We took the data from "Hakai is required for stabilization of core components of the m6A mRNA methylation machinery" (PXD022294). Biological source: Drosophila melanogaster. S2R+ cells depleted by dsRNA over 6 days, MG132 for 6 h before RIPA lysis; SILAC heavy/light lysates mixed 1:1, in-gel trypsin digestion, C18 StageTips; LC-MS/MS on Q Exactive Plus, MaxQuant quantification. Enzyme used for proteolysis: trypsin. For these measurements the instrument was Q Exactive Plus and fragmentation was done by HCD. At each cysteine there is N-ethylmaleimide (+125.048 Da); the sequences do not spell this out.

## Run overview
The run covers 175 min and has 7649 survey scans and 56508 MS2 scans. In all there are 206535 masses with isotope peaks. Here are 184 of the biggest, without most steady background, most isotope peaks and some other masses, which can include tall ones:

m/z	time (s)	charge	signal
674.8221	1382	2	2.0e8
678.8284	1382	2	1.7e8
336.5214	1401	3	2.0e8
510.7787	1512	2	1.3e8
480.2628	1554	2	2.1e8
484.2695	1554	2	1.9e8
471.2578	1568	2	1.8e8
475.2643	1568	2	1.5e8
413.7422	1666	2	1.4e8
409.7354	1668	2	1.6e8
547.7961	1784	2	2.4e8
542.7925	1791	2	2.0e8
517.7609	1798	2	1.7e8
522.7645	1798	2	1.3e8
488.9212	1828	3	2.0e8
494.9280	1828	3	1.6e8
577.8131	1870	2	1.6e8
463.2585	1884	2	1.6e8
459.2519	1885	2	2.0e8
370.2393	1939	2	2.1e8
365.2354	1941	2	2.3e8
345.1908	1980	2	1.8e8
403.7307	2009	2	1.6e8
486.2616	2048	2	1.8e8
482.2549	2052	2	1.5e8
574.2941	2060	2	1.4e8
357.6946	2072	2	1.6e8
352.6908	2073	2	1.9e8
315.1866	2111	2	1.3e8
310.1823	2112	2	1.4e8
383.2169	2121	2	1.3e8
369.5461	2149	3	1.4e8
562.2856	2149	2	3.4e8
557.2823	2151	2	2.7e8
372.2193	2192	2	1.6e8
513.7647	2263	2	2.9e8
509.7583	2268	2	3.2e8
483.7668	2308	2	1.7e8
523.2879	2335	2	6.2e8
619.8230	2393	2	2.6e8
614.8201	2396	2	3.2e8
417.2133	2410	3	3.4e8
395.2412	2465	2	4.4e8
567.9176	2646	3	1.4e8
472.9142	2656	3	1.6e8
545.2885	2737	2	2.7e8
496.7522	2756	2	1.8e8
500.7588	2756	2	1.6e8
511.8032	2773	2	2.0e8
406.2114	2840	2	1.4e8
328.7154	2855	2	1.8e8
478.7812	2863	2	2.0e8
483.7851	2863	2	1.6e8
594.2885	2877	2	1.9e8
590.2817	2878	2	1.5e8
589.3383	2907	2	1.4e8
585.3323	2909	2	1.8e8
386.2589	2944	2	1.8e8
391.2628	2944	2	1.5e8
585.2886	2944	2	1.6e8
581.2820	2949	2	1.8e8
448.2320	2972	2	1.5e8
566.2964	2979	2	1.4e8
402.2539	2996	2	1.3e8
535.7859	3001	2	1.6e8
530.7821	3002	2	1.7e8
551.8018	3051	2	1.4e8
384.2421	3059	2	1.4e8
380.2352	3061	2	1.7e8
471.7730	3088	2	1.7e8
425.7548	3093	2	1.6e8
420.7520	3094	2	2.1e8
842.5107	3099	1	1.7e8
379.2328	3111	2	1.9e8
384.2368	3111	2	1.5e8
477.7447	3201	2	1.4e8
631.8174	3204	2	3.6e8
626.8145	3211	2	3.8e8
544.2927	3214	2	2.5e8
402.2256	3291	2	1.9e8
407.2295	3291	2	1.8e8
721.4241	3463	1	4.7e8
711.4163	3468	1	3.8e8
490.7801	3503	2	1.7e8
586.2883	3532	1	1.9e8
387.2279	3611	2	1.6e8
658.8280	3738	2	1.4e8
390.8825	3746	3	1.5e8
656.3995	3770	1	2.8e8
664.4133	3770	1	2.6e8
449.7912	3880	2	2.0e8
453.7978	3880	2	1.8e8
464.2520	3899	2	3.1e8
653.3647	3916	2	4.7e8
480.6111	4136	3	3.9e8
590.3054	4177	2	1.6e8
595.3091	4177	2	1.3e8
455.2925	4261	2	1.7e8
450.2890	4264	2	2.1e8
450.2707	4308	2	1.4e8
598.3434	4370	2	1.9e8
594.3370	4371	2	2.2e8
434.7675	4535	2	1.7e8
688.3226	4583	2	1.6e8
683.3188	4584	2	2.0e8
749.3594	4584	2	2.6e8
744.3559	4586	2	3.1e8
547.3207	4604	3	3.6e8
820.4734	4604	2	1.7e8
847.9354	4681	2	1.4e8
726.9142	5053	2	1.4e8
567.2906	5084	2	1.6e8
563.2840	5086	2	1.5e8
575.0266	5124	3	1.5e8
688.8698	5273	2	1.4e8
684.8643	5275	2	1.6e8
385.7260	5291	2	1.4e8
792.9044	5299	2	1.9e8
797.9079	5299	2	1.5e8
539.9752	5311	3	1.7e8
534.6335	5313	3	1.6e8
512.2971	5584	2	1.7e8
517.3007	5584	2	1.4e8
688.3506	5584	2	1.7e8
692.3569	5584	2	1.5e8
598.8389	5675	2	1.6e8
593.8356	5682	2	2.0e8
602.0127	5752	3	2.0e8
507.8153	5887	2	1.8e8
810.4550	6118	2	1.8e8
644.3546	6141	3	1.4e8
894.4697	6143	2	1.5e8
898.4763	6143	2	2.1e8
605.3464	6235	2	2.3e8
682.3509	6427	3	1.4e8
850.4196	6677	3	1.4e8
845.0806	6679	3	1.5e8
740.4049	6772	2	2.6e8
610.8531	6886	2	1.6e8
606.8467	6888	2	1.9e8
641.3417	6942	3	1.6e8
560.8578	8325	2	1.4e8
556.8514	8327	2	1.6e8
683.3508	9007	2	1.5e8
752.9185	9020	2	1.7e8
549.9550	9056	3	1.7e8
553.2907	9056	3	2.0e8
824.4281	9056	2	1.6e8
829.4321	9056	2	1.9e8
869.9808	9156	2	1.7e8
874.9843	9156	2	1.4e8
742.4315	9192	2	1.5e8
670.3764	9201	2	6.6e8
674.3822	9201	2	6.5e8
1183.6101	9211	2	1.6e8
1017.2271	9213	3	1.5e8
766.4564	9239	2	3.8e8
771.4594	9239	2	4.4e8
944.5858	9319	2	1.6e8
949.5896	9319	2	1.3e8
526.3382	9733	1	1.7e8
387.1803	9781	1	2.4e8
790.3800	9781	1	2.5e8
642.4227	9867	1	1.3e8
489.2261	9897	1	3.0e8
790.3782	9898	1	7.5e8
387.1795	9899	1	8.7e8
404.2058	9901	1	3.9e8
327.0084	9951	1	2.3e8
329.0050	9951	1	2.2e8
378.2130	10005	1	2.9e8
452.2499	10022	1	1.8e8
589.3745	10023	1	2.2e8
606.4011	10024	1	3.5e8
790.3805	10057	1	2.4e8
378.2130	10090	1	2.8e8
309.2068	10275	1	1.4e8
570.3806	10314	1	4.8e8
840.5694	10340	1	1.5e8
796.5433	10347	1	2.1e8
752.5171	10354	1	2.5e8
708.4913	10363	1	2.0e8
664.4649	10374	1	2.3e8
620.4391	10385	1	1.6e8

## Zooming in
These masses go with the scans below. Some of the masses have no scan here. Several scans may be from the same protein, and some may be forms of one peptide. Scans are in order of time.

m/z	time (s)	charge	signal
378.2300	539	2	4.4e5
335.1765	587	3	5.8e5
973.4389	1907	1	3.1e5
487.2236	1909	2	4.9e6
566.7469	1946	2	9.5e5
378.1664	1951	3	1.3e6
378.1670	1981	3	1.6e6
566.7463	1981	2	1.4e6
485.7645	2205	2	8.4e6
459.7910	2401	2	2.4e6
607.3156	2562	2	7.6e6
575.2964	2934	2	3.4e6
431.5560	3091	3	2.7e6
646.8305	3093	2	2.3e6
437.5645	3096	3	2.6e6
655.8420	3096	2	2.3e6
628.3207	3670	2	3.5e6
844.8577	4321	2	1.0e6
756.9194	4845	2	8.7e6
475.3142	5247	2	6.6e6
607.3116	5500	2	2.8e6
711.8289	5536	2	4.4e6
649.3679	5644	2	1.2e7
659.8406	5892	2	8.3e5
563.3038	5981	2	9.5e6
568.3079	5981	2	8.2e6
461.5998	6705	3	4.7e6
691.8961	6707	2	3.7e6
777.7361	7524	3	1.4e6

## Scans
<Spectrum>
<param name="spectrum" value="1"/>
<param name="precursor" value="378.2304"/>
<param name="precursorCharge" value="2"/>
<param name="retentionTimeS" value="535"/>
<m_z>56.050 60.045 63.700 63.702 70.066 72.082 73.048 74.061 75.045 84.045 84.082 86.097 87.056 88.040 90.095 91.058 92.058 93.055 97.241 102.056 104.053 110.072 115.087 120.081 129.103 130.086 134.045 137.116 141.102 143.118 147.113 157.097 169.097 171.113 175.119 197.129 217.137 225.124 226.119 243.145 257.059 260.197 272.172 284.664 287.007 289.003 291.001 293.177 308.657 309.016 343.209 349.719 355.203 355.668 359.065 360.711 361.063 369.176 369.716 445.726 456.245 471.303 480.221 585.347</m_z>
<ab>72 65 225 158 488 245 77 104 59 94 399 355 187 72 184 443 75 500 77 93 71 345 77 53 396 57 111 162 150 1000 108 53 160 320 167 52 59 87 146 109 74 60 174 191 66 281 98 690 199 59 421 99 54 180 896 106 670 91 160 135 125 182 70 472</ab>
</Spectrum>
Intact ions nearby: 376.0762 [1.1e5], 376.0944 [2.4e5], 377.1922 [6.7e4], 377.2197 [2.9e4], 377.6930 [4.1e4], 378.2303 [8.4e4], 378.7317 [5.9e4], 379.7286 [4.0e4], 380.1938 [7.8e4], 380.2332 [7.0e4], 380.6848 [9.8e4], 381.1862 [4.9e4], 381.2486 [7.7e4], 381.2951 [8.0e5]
Candidate: GINKAPR, probability 99%
Protein: Probable arginine--tRNA ligase, cytoplasmic (ArgRS, Q9VXN4)
Ions assigned: 70.066 is immonium P, 84.082 is immonium K-NH3, 86.097 is immonium L/I, 87.056 is immonium N, 143.118 is a2, 171.113 is b2, 175.119 is y1, 272.172 is y2, 284.664 is y5-NH3++, 293.177 is y5++, 343.209 is y3, 349.719 is y6++, 369.716 is parent-NH3++, 471.303 is y4, 585.347 is y5

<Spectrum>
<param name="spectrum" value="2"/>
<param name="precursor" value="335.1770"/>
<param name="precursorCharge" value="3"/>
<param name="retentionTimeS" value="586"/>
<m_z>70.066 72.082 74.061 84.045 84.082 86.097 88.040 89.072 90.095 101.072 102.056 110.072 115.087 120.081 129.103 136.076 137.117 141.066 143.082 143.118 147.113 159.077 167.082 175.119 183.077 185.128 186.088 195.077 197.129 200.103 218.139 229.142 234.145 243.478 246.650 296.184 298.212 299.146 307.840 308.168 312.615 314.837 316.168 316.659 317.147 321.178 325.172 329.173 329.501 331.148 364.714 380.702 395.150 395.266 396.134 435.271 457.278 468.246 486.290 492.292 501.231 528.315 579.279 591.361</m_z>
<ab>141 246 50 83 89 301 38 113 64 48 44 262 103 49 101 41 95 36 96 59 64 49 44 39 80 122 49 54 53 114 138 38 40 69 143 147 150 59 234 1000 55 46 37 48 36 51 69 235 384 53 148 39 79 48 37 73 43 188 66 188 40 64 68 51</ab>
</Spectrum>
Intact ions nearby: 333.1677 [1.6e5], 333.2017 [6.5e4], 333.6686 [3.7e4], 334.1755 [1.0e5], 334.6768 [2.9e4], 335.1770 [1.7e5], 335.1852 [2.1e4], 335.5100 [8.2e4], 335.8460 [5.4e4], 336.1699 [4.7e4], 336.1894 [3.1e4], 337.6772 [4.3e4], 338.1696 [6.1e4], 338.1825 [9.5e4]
Candidate: QM(ox)HVGHLR(+10), probability 99%
Protein: Probable arginine--tRNA ligase, cytoplasmic (ArgRS, Q9VXN4)
Ions assigned: 72.082 is immonium V, 84.045 is immonium Q-NH3, 86.097 is immonium L/I, 101.072 is a1, 110.072 is immonium H, 185.128 is y1, 218.139 is y3++, 243.478 is y6+++, 246.650 is y4++, 296.184 is y5++, 298.212 is y2, 329.173 is parent-H2O+++, 329.501 is parent-NH3+++, 364.714 is y6++, 395.150 is b3-H2O, 396.134 is b3-NH3, 435.271 is y3, 492.292 is y4, 591.361 is y5

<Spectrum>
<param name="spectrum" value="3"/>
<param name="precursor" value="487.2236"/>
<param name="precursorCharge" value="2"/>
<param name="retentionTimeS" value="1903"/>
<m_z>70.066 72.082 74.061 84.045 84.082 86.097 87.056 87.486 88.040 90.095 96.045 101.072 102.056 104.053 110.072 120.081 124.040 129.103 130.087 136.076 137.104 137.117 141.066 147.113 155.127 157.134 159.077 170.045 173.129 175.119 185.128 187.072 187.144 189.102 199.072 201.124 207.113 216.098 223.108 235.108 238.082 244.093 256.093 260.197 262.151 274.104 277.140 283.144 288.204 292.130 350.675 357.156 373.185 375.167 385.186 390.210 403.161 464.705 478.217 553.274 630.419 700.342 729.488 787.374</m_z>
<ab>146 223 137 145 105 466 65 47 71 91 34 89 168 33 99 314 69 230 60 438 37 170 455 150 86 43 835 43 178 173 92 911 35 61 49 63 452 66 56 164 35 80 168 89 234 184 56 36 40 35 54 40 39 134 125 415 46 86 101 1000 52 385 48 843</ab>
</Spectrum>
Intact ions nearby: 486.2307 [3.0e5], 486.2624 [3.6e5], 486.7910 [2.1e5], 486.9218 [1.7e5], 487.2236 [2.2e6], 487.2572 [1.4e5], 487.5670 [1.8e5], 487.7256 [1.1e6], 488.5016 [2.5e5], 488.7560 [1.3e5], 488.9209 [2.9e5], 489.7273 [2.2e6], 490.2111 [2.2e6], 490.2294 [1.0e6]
Candidate: GESFYQSR, probability 99%
Protein: Probable arginine--tRNA ligase, cytoplasmic (ArgRS, Q9VXN4)
Ions assigned: 84.045 is immonium E-H2O, 101.072 is immonium Q, 102.056 is immonium E, 120.081 is immonium F, 136.076 is immonium Y, 159.077 is a2, 175.119 is y1, 187.072 is b2, 207.113 is internal SF-CO, 216.098 is internal QS, 235.108 is internal SF, 256.093 is b3-H2O, 262.151 is y2, 274.104 is b3, 277.140 is y4++, 292.130 is internal YQ, 350.675 is y5++, 373.185 is y3-NH3, 385.186 is y6-H2O++, 390.210 is y3, 403.161 is b4-H2O, 478.217 is parent-H2O++, 553.274 is y4, 700.342 is y5, 787.374 is y6

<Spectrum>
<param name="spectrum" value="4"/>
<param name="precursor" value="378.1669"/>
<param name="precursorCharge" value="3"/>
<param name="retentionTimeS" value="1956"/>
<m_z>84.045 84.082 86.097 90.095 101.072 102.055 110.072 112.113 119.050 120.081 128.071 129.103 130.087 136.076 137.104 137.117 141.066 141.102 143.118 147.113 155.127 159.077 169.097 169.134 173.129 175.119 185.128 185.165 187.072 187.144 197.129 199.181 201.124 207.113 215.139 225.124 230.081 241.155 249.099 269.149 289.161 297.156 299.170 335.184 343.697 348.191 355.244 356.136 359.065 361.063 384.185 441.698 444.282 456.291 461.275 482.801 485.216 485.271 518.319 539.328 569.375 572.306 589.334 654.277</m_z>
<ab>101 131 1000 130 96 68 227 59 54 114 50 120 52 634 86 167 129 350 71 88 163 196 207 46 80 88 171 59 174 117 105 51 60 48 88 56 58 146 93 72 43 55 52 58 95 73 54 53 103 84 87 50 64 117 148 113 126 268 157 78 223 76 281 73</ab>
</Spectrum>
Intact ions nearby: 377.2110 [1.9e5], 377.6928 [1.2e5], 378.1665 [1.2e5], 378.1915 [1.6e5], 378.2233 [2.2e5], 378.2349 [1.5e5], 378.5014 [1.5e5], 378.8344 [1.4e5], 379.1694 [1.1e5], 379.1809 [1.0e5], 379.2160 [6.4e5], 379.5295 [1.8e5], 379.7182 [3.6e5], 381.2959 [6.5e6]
Candidate: YSDLCHNR, probability 99%
Protein: Probable arginine--tRNA ligase, cytoplasmic (ArgRS, Q9VXN4)
Ions assigned: 86.097 is immonium L/I, 110.072 is immonium H, 136.076 is immonium Y, 175.119 is y1, 289.161 is y2, 384.185 is y5++, 441.698 is y6++, 485.216 is y7++, 654.277 is y4

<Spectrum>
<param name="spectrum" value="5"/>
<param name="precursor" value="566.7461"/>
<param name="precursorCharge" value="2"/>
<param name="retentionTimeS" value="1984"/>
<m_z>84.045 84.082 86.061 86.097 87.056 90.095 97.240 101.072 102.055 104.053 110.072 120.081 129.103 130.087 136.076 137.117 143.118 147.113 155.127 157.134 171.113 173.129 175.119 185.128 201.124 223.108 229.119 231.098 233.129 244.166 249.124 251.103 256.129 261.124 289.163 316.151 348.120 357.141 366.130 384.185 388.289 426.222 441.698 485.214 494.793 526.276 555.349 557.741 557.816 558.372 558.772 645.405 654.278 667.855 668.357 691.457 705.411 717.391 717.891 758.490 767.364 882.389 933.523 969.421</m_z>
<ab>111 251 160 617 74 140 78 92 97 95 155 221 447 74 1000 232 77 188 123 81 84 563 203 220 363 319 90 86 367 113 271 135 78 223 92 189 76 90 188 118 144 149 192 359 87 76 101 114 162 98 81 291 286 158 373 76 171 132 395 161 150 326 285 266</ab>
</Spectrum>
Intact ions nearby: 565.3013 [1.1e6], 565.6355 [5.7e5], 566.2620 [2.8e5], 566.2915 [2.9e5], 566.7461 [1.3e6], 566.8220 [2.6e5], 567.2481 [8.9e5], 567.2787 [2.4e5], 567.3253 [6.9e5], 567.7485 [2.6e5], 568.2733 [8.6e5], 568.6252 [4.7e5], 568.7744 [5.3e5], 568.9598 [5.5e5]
The same neutral mass as scan 4, in a different charge state and at about the same time. The peaks in common include scan 4's y1, y2, y4, y5++, y6++ and y7++.
Candidate: YSDLCHNR, probability 99%
Protein: Probable arginine--tRNA ligase, cytoplasmic (ArgRS, Q9VXN4)
Ions assigned: 86.097 is immonium L/I, 87.056 is immonium N, 110.072 is immonium H, 136.076 is immonium Y, 175.119 is y1, 223.108 is a2, 251.103 is b2, 289.163 is y2, 316.151 is internal SDL, 348.120 is b3-H2O, 366.130 is b3, 384.185 is y5++, 426.222 is y3, 441.698 is y6++, 485.214 is y7++, 557.741 is parent-H2O++, 654.278 is y4, 767.364 is y5, 882.389 is y6, 969.421 is y7

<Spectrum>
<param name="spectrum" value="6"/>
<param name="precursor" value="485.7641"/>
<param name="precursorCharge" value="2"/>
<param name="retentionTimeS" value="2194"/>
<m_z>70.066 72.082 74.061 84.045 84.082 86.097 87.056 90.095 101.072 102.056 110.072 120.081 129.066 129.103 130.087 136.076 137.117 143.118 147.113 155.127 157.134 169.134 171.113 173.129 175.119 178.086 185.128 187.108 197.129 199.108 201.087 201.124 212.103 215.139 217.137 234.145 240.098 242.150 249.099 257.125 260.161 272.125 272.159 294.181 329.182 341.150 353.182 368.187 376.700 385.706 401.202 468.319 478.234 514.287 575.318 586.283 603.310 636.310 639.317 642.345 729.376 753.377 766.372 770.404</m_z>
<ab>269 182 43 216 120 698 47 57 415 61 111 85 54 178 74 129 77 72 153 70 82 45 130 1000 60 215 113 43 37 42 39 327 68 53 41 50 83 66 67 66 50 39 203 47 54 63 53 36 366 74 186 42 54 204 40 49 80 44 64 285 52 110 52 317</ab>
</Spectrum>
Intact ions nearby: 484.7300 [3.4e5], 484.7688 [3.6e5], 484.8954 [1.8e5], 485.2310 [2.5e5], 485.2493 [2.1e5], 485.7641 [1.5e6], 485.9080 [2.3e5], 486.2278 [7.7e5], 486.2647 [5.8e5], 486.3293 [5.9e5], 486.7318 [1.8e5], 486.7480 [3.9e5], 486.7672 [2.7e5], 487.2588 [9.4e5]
Candidate: SLQQLESR(+10), probability 99%
Protein: Probable arginine--tRNA ligase, cytoplasmic (ArgRS, Q9VXN4)
Ions assigned: 84.045 is immonium E-H2O, 86.097 is immonium L/I, 101.072 is immonium Q, 102.056 is immonium E, 173.129 is a2, 185.128 is y1, 201.124 is b2, 242.150 is internal LQ, 257.125 is internal QQ, 272.159 is y2, 329.182 is b3, 376.700 is y6-H2O++, 385.706 is y6++, 401.202 is y3, 514.287 is y4, 642.345 is y5, 753.377 is y6-NH3, 770.404 is y6

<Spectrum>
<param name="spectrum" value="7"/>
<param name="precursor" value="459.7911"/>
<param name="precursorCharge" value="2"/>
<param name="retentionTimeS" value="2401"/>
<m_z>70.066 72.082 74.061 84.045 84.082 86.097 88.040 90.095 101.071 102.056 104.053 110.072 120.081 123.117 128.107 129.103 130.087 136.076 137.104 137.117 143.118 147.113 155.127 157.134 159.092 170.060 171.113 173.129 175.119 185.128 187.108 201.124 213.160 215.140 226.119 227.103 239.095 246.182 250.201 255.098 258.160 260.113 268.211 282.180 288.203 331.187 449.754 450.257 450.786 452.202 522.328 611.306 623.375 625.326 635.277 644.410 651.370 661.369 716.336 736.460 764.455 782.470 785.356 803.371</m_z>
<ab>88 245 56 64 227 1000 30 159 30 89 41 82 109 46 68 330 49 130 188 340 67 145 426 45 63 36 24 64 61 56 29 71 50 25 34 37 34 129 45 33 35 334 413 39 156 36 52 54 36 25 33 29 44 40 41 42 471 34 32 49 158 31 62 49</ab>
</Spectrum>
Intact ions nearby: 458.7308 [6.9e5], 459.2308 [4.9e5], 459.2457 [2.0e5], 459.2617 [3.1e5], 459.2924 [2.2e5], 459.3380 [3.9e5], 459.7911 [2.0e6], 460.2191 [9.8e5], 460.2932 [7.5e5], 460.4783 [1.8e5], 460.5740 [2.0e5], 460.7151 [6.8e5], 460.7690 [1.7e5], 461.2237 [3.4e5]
Candidate: LR(+10)ELELK(+8), probability 90%
Protein: Probable arginine--tRNA ligase, cytoplasmic (ArgRS, Q9VXN4)
Ions assigned: 84.045 is immonium E-H2O, 86.097 is immonium L/I, 102.056 is immonium E, 137.117 is y1-H2O, 155.127 is y1, 250.201 is y2-H2O, 268.211 is y2, 450.786 is parent-H2O++, 522.328 is b4, 623.375 is a5, 651.370 is b5, 736.460 is a6, 764.455 is b6

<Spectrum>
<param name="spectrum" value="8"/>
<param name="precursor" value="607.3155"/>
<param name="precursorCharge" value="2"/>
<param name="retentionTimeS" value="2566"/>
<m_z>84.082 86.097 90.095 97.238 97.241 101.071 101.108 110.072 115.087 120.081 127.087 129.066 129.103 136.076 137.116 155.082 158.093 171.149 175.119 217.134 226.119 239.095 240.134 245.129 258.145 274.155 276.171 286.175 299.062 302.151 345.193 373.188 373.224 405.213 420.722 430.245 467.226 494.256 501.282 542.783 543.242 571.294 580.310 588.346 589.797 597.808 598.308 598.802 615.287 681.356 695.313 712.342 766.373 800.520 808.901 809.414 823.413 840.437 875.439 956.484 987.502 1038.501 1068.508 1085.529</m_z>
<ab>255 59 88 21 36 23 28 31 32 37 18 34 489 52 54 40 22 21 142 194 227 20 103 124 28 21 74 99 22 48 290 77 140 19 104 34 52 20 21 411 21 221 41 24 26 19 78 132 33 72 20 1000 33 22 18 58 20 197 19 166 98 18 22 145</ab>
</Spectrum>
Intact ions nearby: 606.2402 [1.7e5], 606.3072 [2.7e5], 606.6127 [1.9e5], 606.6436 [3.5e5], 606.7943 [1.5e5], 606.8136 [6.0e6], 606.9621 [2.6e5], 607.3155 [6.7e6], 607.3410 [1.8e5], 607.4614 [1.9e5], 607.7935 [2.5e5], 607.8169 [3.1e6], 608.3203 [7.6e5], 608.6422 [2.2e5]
Candidate: KEFQTIYER, probability 99%
Protein: Probable arginine--tRNA ligase, cytoplasmic (ArgRS, Q9VXN4)
Ions assigned: 84.082 is immonium K-NH3, 86.097 is immonium L/I, 101.071 is immonium Q, 101.108 is a1, 120.081 is immonium F, 136.076 is immonium Y, 158.093 is y1-NH3, 175.119 is y1, 240.134 is b2-H2O, 258.145 is b2, 405.213 is b3, 467.226 is y3, 580.310 is y4, 598.308 is parent-H2O++, 598.802 is parent-NH3++, 681.356 is y5, 809.414 is y6, 956.484 is y7, 1068.508 is y8-NH3, 1085.529 is y8
Another precursor seems to contribute: AGPFKPNYYR, charge 2, m/z 606.81; its peaks: 129.066 is b2, 226.119 is b3, 373.188 is b4, 501.282 is b5, 615.287 is y4, 712.342 is y5, 840.437 is y6, 875.439 is b8, 987.502 is y7, 1038.501 is b9

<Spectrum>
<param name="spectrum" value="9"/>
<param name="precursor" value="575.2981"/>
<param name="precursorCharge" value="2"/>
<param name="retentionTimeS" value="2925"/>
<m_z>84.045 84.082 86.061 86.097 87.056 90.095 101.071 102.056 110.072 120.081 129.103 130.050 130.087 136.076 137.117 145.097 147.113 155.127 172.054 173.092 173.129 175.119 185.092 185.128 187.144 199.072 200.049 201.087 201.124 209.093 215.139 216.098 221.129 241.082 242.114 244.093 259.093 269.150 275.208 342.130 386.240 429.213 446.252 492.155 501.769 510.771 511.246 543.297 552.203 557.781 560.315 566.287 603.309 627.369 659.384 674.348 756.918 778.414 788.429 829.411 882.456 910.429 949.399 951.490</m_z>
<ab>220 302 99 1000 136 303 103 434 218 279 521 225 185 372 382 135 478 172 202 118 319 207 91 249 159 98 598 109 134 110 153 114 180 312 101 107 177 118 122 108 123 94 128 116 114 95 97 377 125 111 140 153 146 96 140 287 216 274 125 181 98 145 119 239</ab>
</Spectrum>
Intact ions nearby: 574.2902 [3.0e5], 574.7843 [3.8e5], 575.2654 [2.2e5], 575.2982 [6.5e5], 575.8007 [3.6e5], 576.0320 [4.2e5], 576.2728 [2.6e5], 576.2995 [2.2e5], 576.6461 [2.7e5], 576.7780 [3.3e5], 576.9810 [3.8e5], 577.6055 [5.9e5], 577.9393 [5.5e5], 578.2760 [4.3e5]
Candidate: (ac)-SELNM(ox)ELKK, probability 98%
Protein: Probable arginine--tRNA ligase, cytoplasmic (ArgRS, Q9VXN4)
Ions assigned: 84.045 is immonium E-H2O, 84.082 is immonium K-NH3, 86.097 is immonium L/I, 87.056 is immonium N, 102.056 is a1, 129.103 is y1-H2O, 130.050 is b1, 130.087 is y1-NH3, 147.113 is y1, 241.082 is b2-H2O, 259.093 is b2, 275.208 is y2, 446.252 is y7++, 501.769 is y8-H2O++, 510.771 is y8++, 543.297 is parent-CH4SO++, 566.287 is parent-H2O++, 778.414 is y6

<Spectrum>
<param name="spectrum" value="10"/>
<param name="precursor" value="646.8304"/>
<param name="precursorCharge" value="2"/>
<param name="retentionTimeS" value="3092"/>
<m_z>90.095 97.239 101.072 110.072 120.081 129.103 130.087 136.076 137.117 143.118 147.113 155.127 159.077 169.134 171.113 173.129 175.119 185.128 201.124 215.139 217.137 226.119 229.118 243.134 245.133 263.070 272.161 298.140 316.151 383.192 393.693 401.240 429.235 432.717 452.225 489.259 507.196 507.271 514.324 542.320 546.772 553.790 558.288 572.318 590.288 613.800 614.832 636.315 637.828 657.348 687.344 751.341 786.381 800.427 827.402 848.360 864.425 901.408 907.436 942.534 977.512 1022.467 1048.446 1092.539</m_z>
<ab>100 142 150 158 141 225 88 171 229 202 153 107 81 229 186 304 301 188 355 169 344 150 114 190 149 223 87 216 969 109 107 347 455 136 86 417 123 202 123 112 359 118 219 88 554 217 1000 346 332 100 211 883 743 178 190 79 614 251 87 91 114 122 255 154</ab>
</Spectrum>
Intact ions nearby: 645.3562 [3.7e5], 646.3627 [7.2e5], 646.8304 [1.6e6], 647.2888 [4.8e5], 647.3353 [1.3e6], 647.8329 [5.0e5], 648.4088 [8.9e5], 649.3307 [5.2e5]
Candidate: LSDLLDEGM(ox)KR, probability 99%
Protein: Probable arginine--tRNA ligase, cytoplasmic (ArgRS, Q9VXN4)
Ions assigned: 173.129 is a2, 175.119 is y1, 201.124 is b2, 229.118 is internal DL, 298.140 is b3-H2O, 316.151 is b3, 401.240 is a4, 429.235 is b4, 432.717 is y7++, 489.259 is y8++, 507.271 is y4, 514.324 is a5, 542.320 is b5, 546.772 is y9++, 558.288 is y10-CH4SO++, 572.318 is y5-CH4SO, 590.288 is y10++, 614.832 is parent-CH4SO++, 636.315 is y5, 637.828 is parent-H2O++, 657.348 is b6, 687.344 is y6-CH4SO, 751.341 is y6, 800.427 is y7-CH4SO, 864.425 is y7, 977.512 is y8, 1092.539 is y9

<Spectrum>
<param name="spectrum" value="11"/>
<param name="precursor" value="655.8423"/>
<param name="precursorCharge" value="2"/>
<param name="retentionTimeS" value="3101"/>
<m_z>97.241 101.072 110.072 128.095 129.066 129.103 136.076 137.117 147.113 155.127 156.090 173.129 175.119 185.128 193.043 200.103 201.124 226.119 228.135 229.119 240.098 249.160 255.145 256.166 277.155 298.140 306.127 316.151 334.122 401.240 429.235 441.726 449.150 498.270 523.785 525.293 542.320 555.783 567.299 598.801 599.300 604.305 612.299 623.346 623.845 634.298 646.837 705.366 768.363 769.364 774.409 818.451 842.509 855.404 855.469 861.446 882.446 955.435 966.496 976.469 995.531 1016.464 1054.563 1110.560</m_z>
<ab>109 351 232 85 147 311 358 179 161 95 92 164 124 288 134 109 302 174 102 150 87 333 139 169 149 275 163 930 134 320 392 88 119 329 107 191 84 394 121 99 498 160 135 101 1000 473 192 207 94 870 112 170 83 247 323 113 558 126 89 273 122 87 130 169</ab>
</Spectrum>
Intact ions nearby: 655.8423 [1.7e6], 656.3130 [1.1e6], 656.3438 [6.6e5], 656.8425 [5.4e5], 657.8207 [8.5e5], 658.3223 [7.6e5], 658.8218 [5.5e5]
Against scan 10, the neutral mass is about 18.02 Da heavier. Recurring here: that scan's b2, b3, b4 and b5. Shifted by that mass, divided by the ion's charge: scan 10's y4 to 525.293, y6 to 769.364, y7 to 882.446, y7++ to 441.726, y8 to 995.531.
Candidate: LSDLLDEGM(ox)K(+8)R(+10), probability 99%
Protein: Probable arginine--tRNA ligase, cytoplasmic (ArgRS, Q9VXN4)
Ions assigned: 173.129 is a2, 185.128 is y1, 201.124 is b2, 229.119 is internal DL, 298.140 is b3-H2O, 316.151 is b3, 401.240 is a4, 429.235 is b4, 441.726 is y7++, 498.270 is y8++, 523.785 is y9-CH4SO++, 525.293 is y4, 542.320 is b5, 555.783 is y9++, 567.299 is y10-CH4SO++, 599.300 is y10++, 623.845 is parent-CH4SO++, 646.837 is parent-H2O++, 705.366 is y6-CH4SO, 769.364 is y6, 818.451 is y7-CH4SO, 882.446 is y7, 995.531 is y8, 1110.560 is y9

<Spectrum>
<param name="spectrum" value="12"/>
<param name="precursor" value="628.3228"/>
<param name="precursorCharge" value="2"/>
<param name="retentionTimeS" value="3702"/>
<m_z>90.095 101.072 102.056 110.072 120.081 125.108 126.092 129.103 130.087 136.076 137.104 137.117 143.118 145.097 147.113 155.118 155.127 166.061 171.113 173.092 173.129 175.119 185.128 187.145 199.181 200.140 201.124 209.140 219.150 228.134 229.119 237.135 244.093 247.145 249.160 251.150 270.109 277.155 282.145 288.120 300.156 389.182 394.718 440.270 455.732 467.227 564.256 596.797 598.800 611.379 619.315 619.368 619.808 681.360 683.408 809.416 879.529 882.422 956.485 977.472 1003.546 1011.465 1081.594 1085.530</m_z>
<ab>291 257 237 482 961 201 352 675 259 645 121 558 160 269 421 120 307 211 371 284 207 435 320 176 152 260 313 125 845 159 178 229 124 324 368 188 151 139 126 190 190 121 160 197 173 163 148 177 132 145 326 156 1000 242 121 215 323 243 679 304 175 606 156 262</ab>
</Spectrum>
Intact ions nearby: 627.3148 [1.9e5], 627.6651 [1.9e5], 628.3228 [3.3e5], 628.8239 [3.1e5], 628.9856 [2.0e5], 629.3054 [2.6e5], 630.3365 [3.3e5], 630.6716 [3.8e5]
Compared with scan 8, the neutral mass is about 42.01 Da heavier. Shared peaks include scan 8's y1, y3, y5, y6, y7 and y8. Moved by the same mass: that scan's b2 to 300.156.
Candidate: (ac)-KEFQTIYER, probability 80%
Protein: Probable arginine--tRNA ligase, cytoplasmic (ArgRS, Q9VXN4), if the peptide is right
Ions assigned: 101.072 is immonium Q, 102.056 is immonium E, 120.081 is immonium F, 136.076 is immonium Y, 143.118 is a1, 171.113 is b1, 175.119 is y1, 282.145 is b2-H2O, 300.156 is b2, 467.227 is y3, 619.315 is parent-H2O++, 619.808 is parent-NH3++, 681.360 is y5, 809.416 is y6, 956.485 is y7, 1085.530 is y8

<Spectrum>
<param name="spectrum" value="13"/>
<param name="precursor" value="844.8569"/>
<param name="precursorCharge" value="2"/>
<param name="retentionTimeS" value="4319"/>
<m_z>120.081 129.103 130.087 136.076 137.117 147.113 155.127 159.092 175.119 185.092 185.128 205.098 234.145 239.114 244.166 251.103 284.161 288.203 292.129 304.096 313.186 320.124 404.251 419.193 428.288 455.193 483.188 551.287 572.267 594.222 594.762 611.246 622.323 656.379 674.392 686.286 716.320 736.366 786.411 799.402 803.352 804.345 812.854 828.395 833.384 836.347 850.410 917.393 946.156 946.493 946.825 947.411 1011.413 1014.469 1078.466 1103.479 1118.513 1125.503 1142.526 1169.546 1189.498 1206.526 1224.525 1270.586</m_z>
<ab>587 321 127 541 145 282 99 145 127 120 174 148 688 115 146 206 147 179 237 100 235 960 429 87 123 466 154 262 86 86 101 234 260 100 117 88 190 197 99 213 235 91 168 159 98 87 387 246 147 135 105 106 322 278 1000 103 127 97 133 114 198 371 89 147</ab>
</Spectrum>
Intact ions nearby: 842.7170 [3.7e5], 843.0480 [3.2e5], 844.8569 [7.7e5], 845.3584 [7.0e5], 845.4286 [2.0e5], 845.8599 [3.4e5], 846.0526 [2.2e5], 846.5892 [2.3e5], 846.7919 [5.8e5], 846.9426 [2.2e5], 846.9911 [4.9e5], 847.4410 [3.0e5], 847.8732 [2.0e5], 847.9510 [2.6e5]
Candidate: FGDYQCNNAM(ox)GLSK, probability 99%
Protein: Probable arginine--tRNA ligase, cytoplasmic (ArgRS, Q9VXN4)
Ions assigned: 120.081 is immonium F, 129.103 is y1-H2O, 130.087 is y1-NH3, 136.076 is immonium Y, 147.113 is y1, 205.098 is b2, 234.145 is y2, 292.129 is a3, 320.124 is b3, 404.251 is y4, 455.193 is a4, 483.188 is b4, 551.287 is y5, 594.222 is b5-NH3, 594.762 is y10-H2O++, 611.246 is b5, 622.323 is y6, 736.366 is y7, 786.411 is y8-CH4SO, 812.854 is parent-CH4SO++, 833.384 is y8-NH3, 836.347 is parent-NH3++, 850.410 is y8, 1014.469 is y9-CH4SO, 1078.466 is y9, 1142.526 is y10-CH4SO, 1189.498 is y10-NH3, 1206.526 is y10

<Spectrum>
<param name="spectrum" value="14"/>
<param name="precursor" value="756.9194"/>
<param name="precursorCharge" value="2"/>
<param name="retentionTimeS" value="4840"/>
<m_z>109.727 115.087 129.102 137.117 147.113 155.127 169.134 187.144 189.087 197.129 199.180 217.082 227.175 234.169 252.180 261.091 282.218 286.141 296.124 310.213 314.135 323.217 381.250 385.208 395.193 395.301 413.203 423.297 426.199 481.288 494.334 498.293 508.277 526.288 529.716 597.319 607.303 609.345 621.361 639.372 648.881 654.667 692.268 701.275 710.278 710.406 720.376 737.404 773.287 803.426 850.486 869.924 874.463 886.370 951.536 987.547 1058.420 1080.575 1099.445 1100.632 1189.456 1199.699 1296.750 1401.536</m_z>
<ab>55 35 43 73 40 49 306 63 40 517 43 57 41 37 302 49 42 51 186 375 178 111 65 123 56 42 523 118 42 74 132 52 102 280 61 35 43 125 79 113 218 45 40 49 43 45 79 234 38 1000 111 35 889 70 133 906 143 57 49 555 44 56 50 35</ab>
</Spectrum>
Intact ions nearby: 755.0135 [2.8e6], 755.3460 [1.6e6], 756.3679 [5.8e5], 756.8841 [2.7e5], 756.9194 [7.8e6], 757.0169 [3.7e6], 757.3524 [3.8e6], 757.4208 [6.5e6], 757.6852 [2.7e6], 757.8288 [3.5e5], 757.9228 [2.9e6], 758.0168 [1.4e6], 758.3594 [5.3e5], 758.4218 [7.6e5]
Candidate: DTPVIIAPVNSTSAK, probability 99%
Protein: Probable arginine--tRNA ligase, cytoplasmic (ArgRS, Q9VXN4)
Ions assigned: 129.102 is y1-H2O, 147.113 is y1, 169.134 is internal PV-CO, 189.087 is a2, 197.129 is internal PV, 199.180 is internal II-CO, 217.082 is b2, 227.175 is internal II, 286.141 is a3, 296.124 is b3-H2O, 310.213 is internal PVI, 314.135 is b3, 381.250 is internal IAPV, 385.208 is a4, 395.193 is b4-H2O, 413.203 is b4, 423.297 is internal PVII, 494.334 is internal PVIIA, 498.293 is a5, 508.277 is b5-H2O, 526.288 is b5, 607.303 is y6, 621.361 is b6-H2O, 639.372 is b6, 648.881 is y13++, 710.406 is b7, 803.426 is y8, 874.463 is y9, 987.547 is y10, 1100.632 is y11, 1199.699 is y12, 1296.750 is y13

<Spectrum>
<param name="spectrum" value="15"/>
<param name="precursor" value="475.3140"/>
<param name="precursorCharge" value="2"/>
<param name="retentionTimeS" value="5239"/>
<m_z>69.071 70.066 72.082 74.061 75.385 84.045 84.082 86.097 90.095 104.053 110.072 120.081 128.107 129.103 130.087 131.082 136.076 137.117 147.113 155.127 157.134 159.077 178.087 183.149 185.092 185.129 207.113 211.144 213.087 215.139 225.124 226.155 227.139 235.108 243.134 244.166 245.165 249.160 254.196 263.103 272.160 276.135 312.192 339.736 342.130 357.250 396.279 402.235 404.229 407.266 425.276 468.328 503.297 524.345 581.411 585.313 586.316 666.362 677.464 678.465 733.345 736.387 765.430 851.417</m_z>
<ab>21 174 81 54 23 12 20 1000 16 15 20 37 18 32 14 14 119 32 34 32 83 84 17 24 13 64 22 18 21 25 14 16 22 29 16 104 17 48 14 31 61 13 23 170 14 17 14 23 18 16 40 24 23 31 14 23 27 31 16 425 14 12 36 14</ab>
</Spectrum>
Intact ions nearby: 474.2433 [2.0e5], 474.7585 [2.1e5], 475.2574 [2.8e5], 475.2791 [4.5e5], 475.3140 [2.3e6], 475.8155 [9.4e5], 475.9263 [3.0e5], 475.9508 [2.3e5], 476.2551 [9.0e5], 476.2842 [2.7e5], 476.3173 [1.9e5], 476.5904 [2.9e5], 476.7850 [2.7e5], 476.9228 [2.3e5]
Candidate: TGIPLTIVK(+8), probability 99%
Protein: Probable arginine--tRNA ligase, cytoplasmic (ArgRS, Q9VXN4)
Ions assigned: 70.066 is immonium P, 72.082 is immonium V, 74.061 is a1, 86.097 is immonium L/I, 131.082 is a2, 137.117 is y1-H2O, 155.127 is y1, 159.077 is b2, 183.149 is internal IP-CO, 211.144 is internal IP, 215.139 is internal LT, 226.155 is y4-NH3++, 244.166 is a3, 254.196 is y2, 272.160 is b3, 312.192 is internal PLT, 339.736 is y6++, 396.279 is y7++, 425.276 is internal IPLT, 468.328 is y4, 524.345 is internal PLTIV, 581.411 is y5, 678.465 is y6

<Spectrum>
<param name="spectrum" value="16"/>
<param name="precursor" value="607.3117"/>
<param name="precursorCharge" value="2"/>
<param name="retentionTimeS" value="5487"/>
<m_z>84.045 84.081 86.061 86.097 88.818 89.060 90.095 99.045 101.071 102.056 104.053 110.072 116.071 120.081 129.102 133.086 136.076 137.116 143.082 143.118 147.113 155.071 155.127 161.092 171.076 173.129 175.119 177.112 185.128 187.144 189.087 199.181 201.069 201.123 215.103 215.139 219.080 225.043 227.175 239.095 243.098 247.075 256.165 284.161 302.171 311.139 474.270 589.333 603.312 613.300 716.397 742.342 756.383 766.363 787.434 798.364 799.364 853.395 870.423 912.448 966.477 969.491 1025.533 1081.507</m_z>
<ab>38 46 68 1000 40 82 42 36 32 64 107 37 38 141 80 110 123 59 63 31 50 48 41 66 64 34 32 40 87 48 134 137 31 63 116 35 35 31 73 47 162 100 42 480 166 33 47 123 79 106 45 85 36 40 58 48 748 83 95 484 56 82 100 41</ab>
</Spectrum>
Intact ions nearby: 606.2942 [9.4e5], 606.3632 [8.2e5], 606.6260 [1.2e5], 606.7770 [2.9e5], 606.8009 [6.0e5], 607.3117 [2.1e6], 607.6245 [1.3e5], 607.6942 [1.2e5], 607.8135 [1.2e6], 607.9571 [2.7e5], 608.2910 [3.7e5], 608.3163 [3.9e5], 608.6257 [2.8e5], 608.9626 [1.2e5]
Candidate: STIIGESLCR(+10), probability 99%
Protein: Probable arginine--tRNA ligase, cytoplasmic (ArgRS, Q9VXN4)
Ions assigned: 84.045 is immonium E-H2O, 86.097 is immonium L/I, 102.056 is immonium E, 161.092 is a2, 171.076 is b2-H2O, 173.129 is internal SL-CO, 185.128 is y1, 187.144 is internal TI-CO, 189.087 is b2, 199.181 is internal II-CO, 201.123 is internal SL, 215.139 is internal TI, 227.175 is internal II, 284.161 is b3-H2O, 302.171 is b3, 613.300 is y4, 742.342 is y5, 799.364 is y6, 912.448 is y7, 1025.533 is y8

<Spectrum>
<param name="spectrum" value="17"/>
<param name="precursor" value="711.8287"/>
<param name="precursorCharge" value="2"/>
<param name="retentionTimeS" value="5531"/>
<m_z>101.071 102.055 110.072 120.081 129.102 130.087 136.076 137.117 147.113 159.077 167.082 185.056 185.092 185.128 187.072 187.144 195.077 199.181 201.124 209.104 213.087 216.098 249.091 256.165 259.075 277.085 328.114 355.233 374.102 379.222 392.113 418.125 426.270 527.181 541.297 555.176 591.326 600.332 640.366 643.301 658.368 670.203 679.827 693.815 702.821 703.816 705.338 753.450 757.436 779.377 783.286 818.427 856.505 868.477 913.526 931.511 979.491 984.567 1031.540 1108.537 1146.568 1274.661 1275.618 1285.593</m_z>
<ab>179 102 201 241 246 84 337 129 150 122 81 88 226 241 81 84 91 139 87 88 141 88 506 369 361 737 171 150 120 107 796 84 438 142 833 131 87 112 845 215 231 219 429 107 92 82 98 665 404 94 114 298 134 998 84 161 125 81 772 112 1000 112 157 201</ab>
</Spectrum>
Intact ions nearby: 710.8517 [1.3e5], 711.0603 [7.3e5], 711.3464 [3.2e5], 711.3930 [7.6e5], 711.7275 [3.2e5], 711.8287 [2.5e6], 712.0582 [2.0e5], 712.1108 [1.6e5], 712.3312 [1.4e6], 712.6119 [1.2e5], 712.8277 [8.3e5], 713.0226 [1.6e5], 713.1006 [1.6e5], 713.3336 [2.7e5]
Candidate: DAQESLAYGCIK, probability 60%
Protein: Probable arginine--tRNA ligase, cytoplasmic (ArgRS, Q9VXN4), if the peptide is right
Ions assigned: 101.071 is immonium Q, 102.055 is immonium E, 129.102 is y1-H2O, 130.087 is y1-NH3, 136.076 is immonium Y, 147.113 is y1, 159.077 is a2, 187.072 is b2, 702.821 is parent-H2O++, 779.377 is y6, 979.491 is y8, 1108.537 is y9

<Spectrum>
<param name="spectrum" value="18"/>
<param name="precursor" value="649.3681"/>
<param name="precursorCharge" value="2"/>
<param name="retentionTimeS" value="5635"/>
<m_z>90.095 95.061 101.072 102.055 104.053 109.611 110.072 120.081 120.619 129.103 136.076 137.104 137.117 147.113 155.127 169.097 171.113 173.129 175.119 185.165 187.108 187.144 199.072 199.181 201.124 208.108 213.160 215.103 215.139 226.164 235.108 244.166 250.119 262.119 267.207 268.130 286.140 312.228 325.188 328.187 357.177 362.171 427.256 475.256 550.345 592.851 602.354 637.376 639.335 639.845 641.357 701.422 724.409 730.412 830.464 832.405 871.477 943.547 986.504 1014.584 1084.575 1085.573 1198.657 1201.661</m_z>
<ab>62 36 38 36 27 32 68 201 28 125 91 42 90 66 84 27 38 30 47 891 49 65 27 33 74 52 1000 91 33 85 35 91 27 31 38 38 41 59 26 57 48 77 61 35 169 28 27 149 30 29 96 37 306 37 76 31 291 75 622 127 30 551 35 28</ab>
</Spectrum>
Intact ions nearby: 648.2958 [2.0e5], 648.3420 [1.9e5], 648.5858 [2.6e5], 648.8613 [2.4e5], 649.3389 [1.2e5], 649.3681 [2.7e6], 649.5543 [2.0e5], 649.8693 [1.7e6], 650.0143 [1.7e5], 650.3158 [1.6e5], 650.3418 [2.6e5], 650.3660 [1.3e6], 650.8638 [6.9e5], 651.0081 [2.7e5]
Candidate: VLVDFSSPNIAK(+8), probability 99%
Protein: Probable arginine--tRNA ligase, cytoplasmic (ArgRS, Q9VXN4)
Ions assigned: 120.081 is immonium F, 137.117 is y1-H2O, 155.127 is y1, 185.165 is a2, 187.108 is internal VD-CO, 213.160 is b2, 215.103 is internal VD, 226.164 is y2, 235.108 is internal FS, 312.228 is b3, 325.188 is internal PNI, 328.187 is internal LVD, 362.171 is internal VDF, 427.256 is b4, 475.256 is internal LVDF, 550.345 is y5, 637.376 is y6, 724.409 is y7, 871.477 is y8, 986.504 is y9, 1085.573 is y10, 1198.657 is y11

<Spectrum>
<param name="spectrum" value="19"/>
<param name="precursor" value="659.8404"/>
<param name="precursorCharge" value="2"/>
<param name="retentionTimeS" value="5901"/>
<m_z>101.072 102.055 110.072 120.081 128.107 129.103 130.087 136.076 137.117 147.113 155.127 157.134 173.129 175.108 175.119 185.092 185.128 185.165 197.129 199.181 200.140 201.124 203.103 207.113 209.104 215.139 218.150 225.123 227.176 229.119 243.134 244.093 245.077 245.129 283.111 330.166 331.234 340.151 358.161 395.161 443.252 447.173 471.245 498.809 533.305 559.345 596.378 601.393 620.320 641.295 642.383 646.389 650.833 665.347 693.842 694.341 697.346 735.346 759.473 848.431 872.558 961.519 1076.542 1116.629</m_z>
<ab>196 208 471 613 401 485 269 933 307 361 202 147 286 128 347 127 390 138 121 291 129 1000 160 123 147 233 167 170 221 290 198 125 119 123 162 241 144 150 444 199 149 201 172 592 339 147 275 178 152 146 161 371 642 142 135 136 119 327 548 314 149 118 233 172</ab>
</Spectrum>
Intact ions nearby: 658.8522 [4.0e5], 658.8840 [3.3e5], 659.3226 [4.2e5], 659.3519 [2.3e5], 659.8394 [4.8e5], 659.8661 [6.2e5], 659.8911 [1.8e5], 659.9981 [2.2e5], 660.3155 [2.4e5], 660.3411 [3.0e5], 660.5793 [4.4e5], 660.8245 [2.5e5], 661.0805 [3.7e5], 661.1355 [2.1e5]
Candidate: (ac)-LSDLLDEGMKR, probability 70%
Protein: Probable arginine--tRNA ligase, cytoplasmic (ArgRS, Q9VXN4), if the peptide is right
Ions assigned: 102.055 is immonium E, 128.107 is a1, 175.119 is y1, 215.139 is a2, 225.123 is b2-H2O, 243.134 is b2, 330.166 is a3, 340.151 is b3-H2O, 358.161 is b3, 443.252 is a4, 471.245 is b4, 620.320 is y5, 650.833 is parent-H2O++, 735.346 is y6, 848.431 is y7, 961.519 is y8, 1076.542 is y9

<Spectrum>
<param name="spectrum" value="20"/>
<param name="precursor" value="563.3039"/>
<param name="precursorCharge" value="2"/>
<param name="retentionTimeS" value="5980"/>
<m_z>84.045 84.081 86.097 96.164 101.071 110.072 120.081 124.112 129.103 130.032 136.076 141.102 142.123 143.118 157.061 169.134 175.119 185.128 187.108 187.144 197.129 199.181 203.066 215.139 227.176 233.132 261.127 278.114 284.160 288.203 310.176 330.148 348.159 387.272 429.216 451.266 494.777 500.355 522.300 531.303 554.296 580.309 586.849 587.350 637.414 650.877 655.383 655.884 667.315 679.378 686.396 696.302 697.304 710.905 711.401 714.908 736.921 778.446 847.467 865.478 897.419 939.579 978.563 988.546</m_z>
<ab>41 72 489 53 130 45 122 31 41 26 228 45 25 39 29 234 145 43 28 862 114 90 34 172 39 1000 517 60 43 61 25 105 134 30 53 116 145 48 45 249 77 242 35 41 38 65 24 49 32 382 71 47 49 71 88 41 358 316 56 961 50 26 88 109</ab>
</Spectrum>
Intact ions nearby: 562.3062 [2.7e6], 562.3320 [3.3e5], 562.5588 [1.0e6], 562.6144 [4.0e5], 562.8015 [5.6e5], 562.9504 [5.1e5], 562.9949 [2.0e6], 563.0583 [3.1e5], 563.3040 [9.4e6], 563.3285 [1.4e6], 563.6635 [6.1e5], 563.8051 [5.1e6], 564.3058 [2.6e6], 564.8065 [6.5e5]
Candidate: M(ox)LSVVEYLR, probability 99%
Protein: Probable arginine--tRNA ligase, cytoplasmic (ArgRS, Q9VXN4)
Ions assigned: 84.045 is immonium E-H2O, 86.097 is immonium L/I, 136.076 is immonium Y, 175.119 is y1, 187.108 is internal SV, 197.129 is b2-CH4SO, 233.132 is a2, 261.127 is b2, 284.160 is b3-CH4SO, 288.203 is y2, 330.148 is b3-H2O, 348.159 is b3, 429.216 is b4-H2O, 451.266 is y3, 531.303 is parent-CH4SO++, 554.296 is parent-H2O++, 580.309 is y4, 679.378 is y5, 778.446 is y6, 847.467 is y7-H2O, 865.478 is y7, 978.563 is y8

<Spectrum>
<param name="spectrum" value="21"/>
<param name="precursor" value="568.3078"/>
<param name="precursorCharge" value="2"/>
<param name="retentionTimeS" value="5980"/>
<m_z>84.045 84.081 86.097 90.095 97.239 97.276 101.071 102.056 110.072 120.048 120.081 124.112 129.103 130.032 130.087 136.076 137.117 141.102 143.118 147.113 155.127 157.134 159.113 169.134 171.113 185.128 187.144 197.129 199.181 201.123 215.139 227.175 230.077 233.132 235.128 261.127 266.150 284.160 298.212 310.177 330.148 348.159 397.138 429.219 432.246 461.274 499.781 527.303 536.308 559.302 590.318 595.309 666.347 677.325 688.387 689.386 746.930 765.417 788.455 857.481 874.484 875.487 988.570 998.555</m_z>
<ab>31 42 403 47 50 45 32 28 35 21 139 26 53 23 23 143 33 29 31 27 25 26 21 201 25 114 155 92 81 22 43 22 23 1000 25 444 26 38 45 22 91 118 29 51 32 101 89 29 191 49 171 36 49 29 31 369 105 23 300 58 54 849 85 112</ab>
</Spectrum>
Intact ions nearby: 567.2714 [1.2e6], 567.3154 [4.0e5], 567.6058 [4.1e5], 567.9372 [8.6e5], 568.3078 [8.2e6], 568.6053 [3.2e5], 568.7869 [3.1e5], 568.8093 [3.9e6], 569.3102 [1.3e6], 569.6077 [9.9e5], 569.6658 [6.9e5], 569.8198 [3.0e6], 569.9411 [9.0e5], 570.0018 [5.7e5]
Compared with scan 20, this peptide measures about 10.01 Da heavier. Recurring here: that scan's b2 and b3. Moved by the same mass: that scan's y1 to 185.128, y2 to 298.212, y3 to 461.274, y4 to 590.318, y5 to 689.386.
Candidate: M(ox)LSVVEYLR(+10), probability 99%
Protein: Probable arginine--tRNA ligase, cytoplasmic (ArgRS, Q9VXN4)
Ions assigned: 84.045 is immonium E-H2O, 86.097 is immonium L/I, 102.056 is immonium E, 120.048 is a1, 136.076 is immonium Y, 185.128 is y1, 197.129 is b2-CH4SO, 201.123 is internal LS, 233.132 is a2, 261.127 is b2, 284.160 is b3-CH4SO, 298.212 is y2, 330.148 is b3-H2O, 348.159 is b3, 429.219 is b4-H2O, 461.274 is y3, 536.308 is parent-CH4SO++, 559.302 is parent-H2O++, 590.318 is y4, 689.386 is y5, 788.455 is y6, 857.481 is y7-H2O, 875.487 is y7, 988.570 is y8

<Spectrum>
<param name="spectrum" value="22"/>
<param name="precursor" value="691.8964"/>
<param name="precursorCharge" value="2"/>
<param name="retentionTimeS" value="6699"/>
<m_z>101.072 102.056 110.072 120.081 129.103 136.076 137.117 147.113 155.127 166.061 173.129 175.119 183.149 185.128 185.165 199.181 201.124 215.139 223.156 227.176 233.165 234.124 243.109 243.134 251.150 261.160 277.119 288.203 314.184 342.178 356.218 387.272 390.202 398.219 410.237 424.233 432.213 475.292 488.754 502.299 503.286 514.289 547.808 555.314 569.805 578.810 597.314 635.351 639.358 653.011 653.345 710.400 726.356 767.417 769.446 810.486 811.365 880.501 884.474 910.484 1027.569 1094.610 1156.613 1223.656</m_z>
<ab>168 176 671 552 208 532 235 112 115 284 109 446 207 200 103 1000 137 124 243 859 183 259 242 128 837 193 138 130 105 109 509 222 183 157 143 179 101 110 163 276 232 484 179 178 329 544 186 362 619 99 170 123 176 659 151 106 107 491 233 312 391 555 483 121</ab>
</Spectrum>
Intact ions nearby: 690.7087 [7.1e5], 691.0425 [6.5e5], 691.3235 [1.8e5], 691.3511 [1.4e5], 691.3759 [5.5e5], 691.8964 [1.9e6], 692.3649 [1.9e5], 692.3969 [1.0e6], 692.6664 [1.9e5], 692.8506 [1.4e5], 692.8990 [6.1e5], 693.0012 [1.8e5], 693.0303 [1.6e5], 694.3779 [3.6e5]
Candidate: LLEFLQHDVIR, probability 99%
Protein: Probable arginine--tRNA ligase, cytoplasmic (ArgRS, Q9VXN4)
Ions assigned: 101.072 is immonium Q, 102.056 is immonium E, 110.072 is immonium H, 120.081 is immonium F, 175.119 is y1, 199.181 is a2, 215.139 is internal LE-CO, 227.176 is b2, 233.165 is internal FL-CO, 243.134 is internal LE, 261.160 is internal FL, 277.119 is internal EF, 288.203 is y2, 356.218 is b3, 387.272 is y3, 390.202 is internal LEF, 475.292 is a4, 502.299 is y4, 503.286 is b4, 514.289 is y8++, 569.805 is y9-H2O++, 578.810 is y9++, 635.351 is y10++, 639.358 is y5, 767.417 is y6, 880.501 is y7, 1027.569 is y8, 1156.613 is y9

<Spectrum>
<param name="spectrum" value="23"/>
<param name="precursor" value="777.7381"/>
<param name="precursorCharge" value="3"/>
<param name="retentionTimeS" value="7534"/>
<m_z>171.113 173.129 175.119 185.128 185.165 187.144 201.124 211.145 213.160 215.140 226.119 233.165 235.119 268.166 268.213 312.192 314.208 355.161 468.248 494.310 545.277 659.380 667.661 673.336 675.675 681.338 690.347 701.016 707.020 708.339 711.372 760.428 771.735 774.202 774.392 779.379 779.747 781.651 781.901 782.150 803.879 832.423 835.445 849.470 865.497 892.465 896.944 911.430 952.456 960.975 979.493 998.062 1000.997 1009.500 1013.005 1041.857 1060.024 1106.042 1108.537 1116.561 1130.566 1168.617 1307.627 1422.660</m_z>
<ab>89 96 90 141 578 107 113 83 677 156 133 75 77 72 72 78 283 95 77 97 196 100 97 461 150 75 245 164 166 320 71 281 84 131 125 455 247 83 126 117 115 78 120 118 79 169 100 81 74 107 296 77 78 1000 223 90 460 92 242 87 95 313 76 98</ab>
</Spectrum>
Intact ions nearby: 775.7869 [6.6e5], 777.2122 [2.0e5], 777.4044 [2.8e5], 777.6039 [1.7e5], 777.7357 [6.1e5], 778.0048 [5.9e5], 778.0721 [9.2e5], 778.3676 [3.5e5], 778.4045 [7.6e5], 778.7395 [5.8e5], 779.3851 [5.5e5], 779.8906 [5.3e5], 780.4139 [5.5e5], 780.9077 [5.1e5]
Candidate: VLTPQELKDAQESLAYGCIK, probability 99%
Protein: Probable arginine--tRNA ligase, cytoplasmic (ArgRS, Q9VXN4)
Ions assigned: 173.129 is internal SL-CO, 185.128 is internal LA, 185.165 is a2, 187.144 is internal LT-CO, 201.124 is internal SL, 213.160 is b2, 215.140 is internal LT, 226.119 is internal PQ, 312.192 is internal LTP, 314.208 is b3, 355.161 is internal PQE, 468.248 is internal PQEL, 545.277 is y4, 673.336 is y17+++, 707.020 is y18+++, 708.339 is y5, 711.372 is b13-H2O++, 771.735 is parent-H2O+++, 779.379 is y6, 832.423 is y14++, 892.465 is y7, 896.944 is y15++, 952.456 is y16-NH3++, 960.975 is y16++, 979.493 is y8, 1009.500 is y17++, 1060.024 is y18++, 1108.537 is y9, 1116.561 is y19++, 1307.627 is y11, 1422.660 is y12

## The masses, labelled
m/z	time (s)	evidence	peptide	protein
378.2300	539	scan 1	GINKAPR	ArgRS
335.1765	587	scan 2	QM(ox)HVGHLR(+10)	ArgRS
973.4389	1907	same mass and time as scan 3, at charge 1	GESFYQSR	ArgRS
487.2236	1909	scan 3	GESFYQSR	ArgRS
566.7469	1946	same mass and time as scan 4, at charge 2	YSDLCHNR	ArgRS
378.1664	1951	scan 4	YSDLCHNR	ArgRS
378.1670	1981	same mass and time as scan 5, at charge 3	YSDLCHNR	ArgRS
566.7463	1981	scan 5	YSDLCHNR	ArgRS
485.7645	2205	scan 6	SLQQLESR(+10)	ArgRS
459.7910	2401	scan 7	LR(+10)ELELK(+8)	ArgRS
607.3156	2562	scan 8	KEFQTIYER	ArgRS
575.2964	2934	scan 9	(ac)-SELNM(ox)ELKK	ArgRS
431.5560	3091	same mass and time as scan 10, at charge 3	LSDLLDEGM(ox)KR	ArgRS
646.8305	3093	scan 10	LSDLLDEGM(ox)KR	ArgRS
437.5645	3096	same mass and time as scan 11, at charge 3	LSDLLDEGM(ox)K(+8)R(+10)	ArgRS
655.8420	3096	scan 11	LSDLLDEGM(ox)K(+8)R(+10)	ArgRS
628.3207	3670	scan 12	(ac)-KEFQTIYER (uncertain)	ArgRS, if the peptide is right
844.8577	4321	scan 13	FGDYQCNNAM(ox)GLSK	ArgRS
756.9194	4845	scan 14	DTPVIIAPVNSTSAK	ArgRS
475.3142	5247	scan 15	TGIPLTIVK(+8)	ArgRS
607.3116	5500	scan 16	STIIGESLCR(+10)	ArgRS
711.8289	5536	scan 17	DAQESLAYGCIK (uncertain)	ArgRS, if the peptide is right
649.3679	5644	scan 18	VLVDFSSPNIAK(+8)	ArgRS
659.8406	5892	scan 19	(ac)-LSDLLDEGMKR (uncertain)	ArgRS, if the peptide is right
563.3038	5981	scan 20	M(ox)LSVVEYLR	ArgRS
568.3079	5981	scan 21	M(ox)LSVVEYLR(+10)	ArgRS
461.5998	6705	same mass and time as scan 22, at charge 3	LLEFLQHDVIR	ArgRS
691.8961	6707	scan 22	LLEFLQHDVIR	ArgRS
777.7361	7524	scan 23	VLTPQELKDAQESLAYGCIK	ArgRS

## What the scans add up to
- Scans 1, 2, 3, 4, 5, 6, 7, 8, 9, 10, 11, 13, 14, 15, 16, 18, 20, 21, 22 and 23: 17 peptides of Probable arginine--tRNA ligase, cytoplasmic (ArgRS, Q9VXN4). These scans cover residues 2-17, 100-128, 134-140, 198-238, 321-329, 338-354, 375-383, 468-486 and 491-518 of its 665 residues. Scans 12, 17 and 19 may belong here too.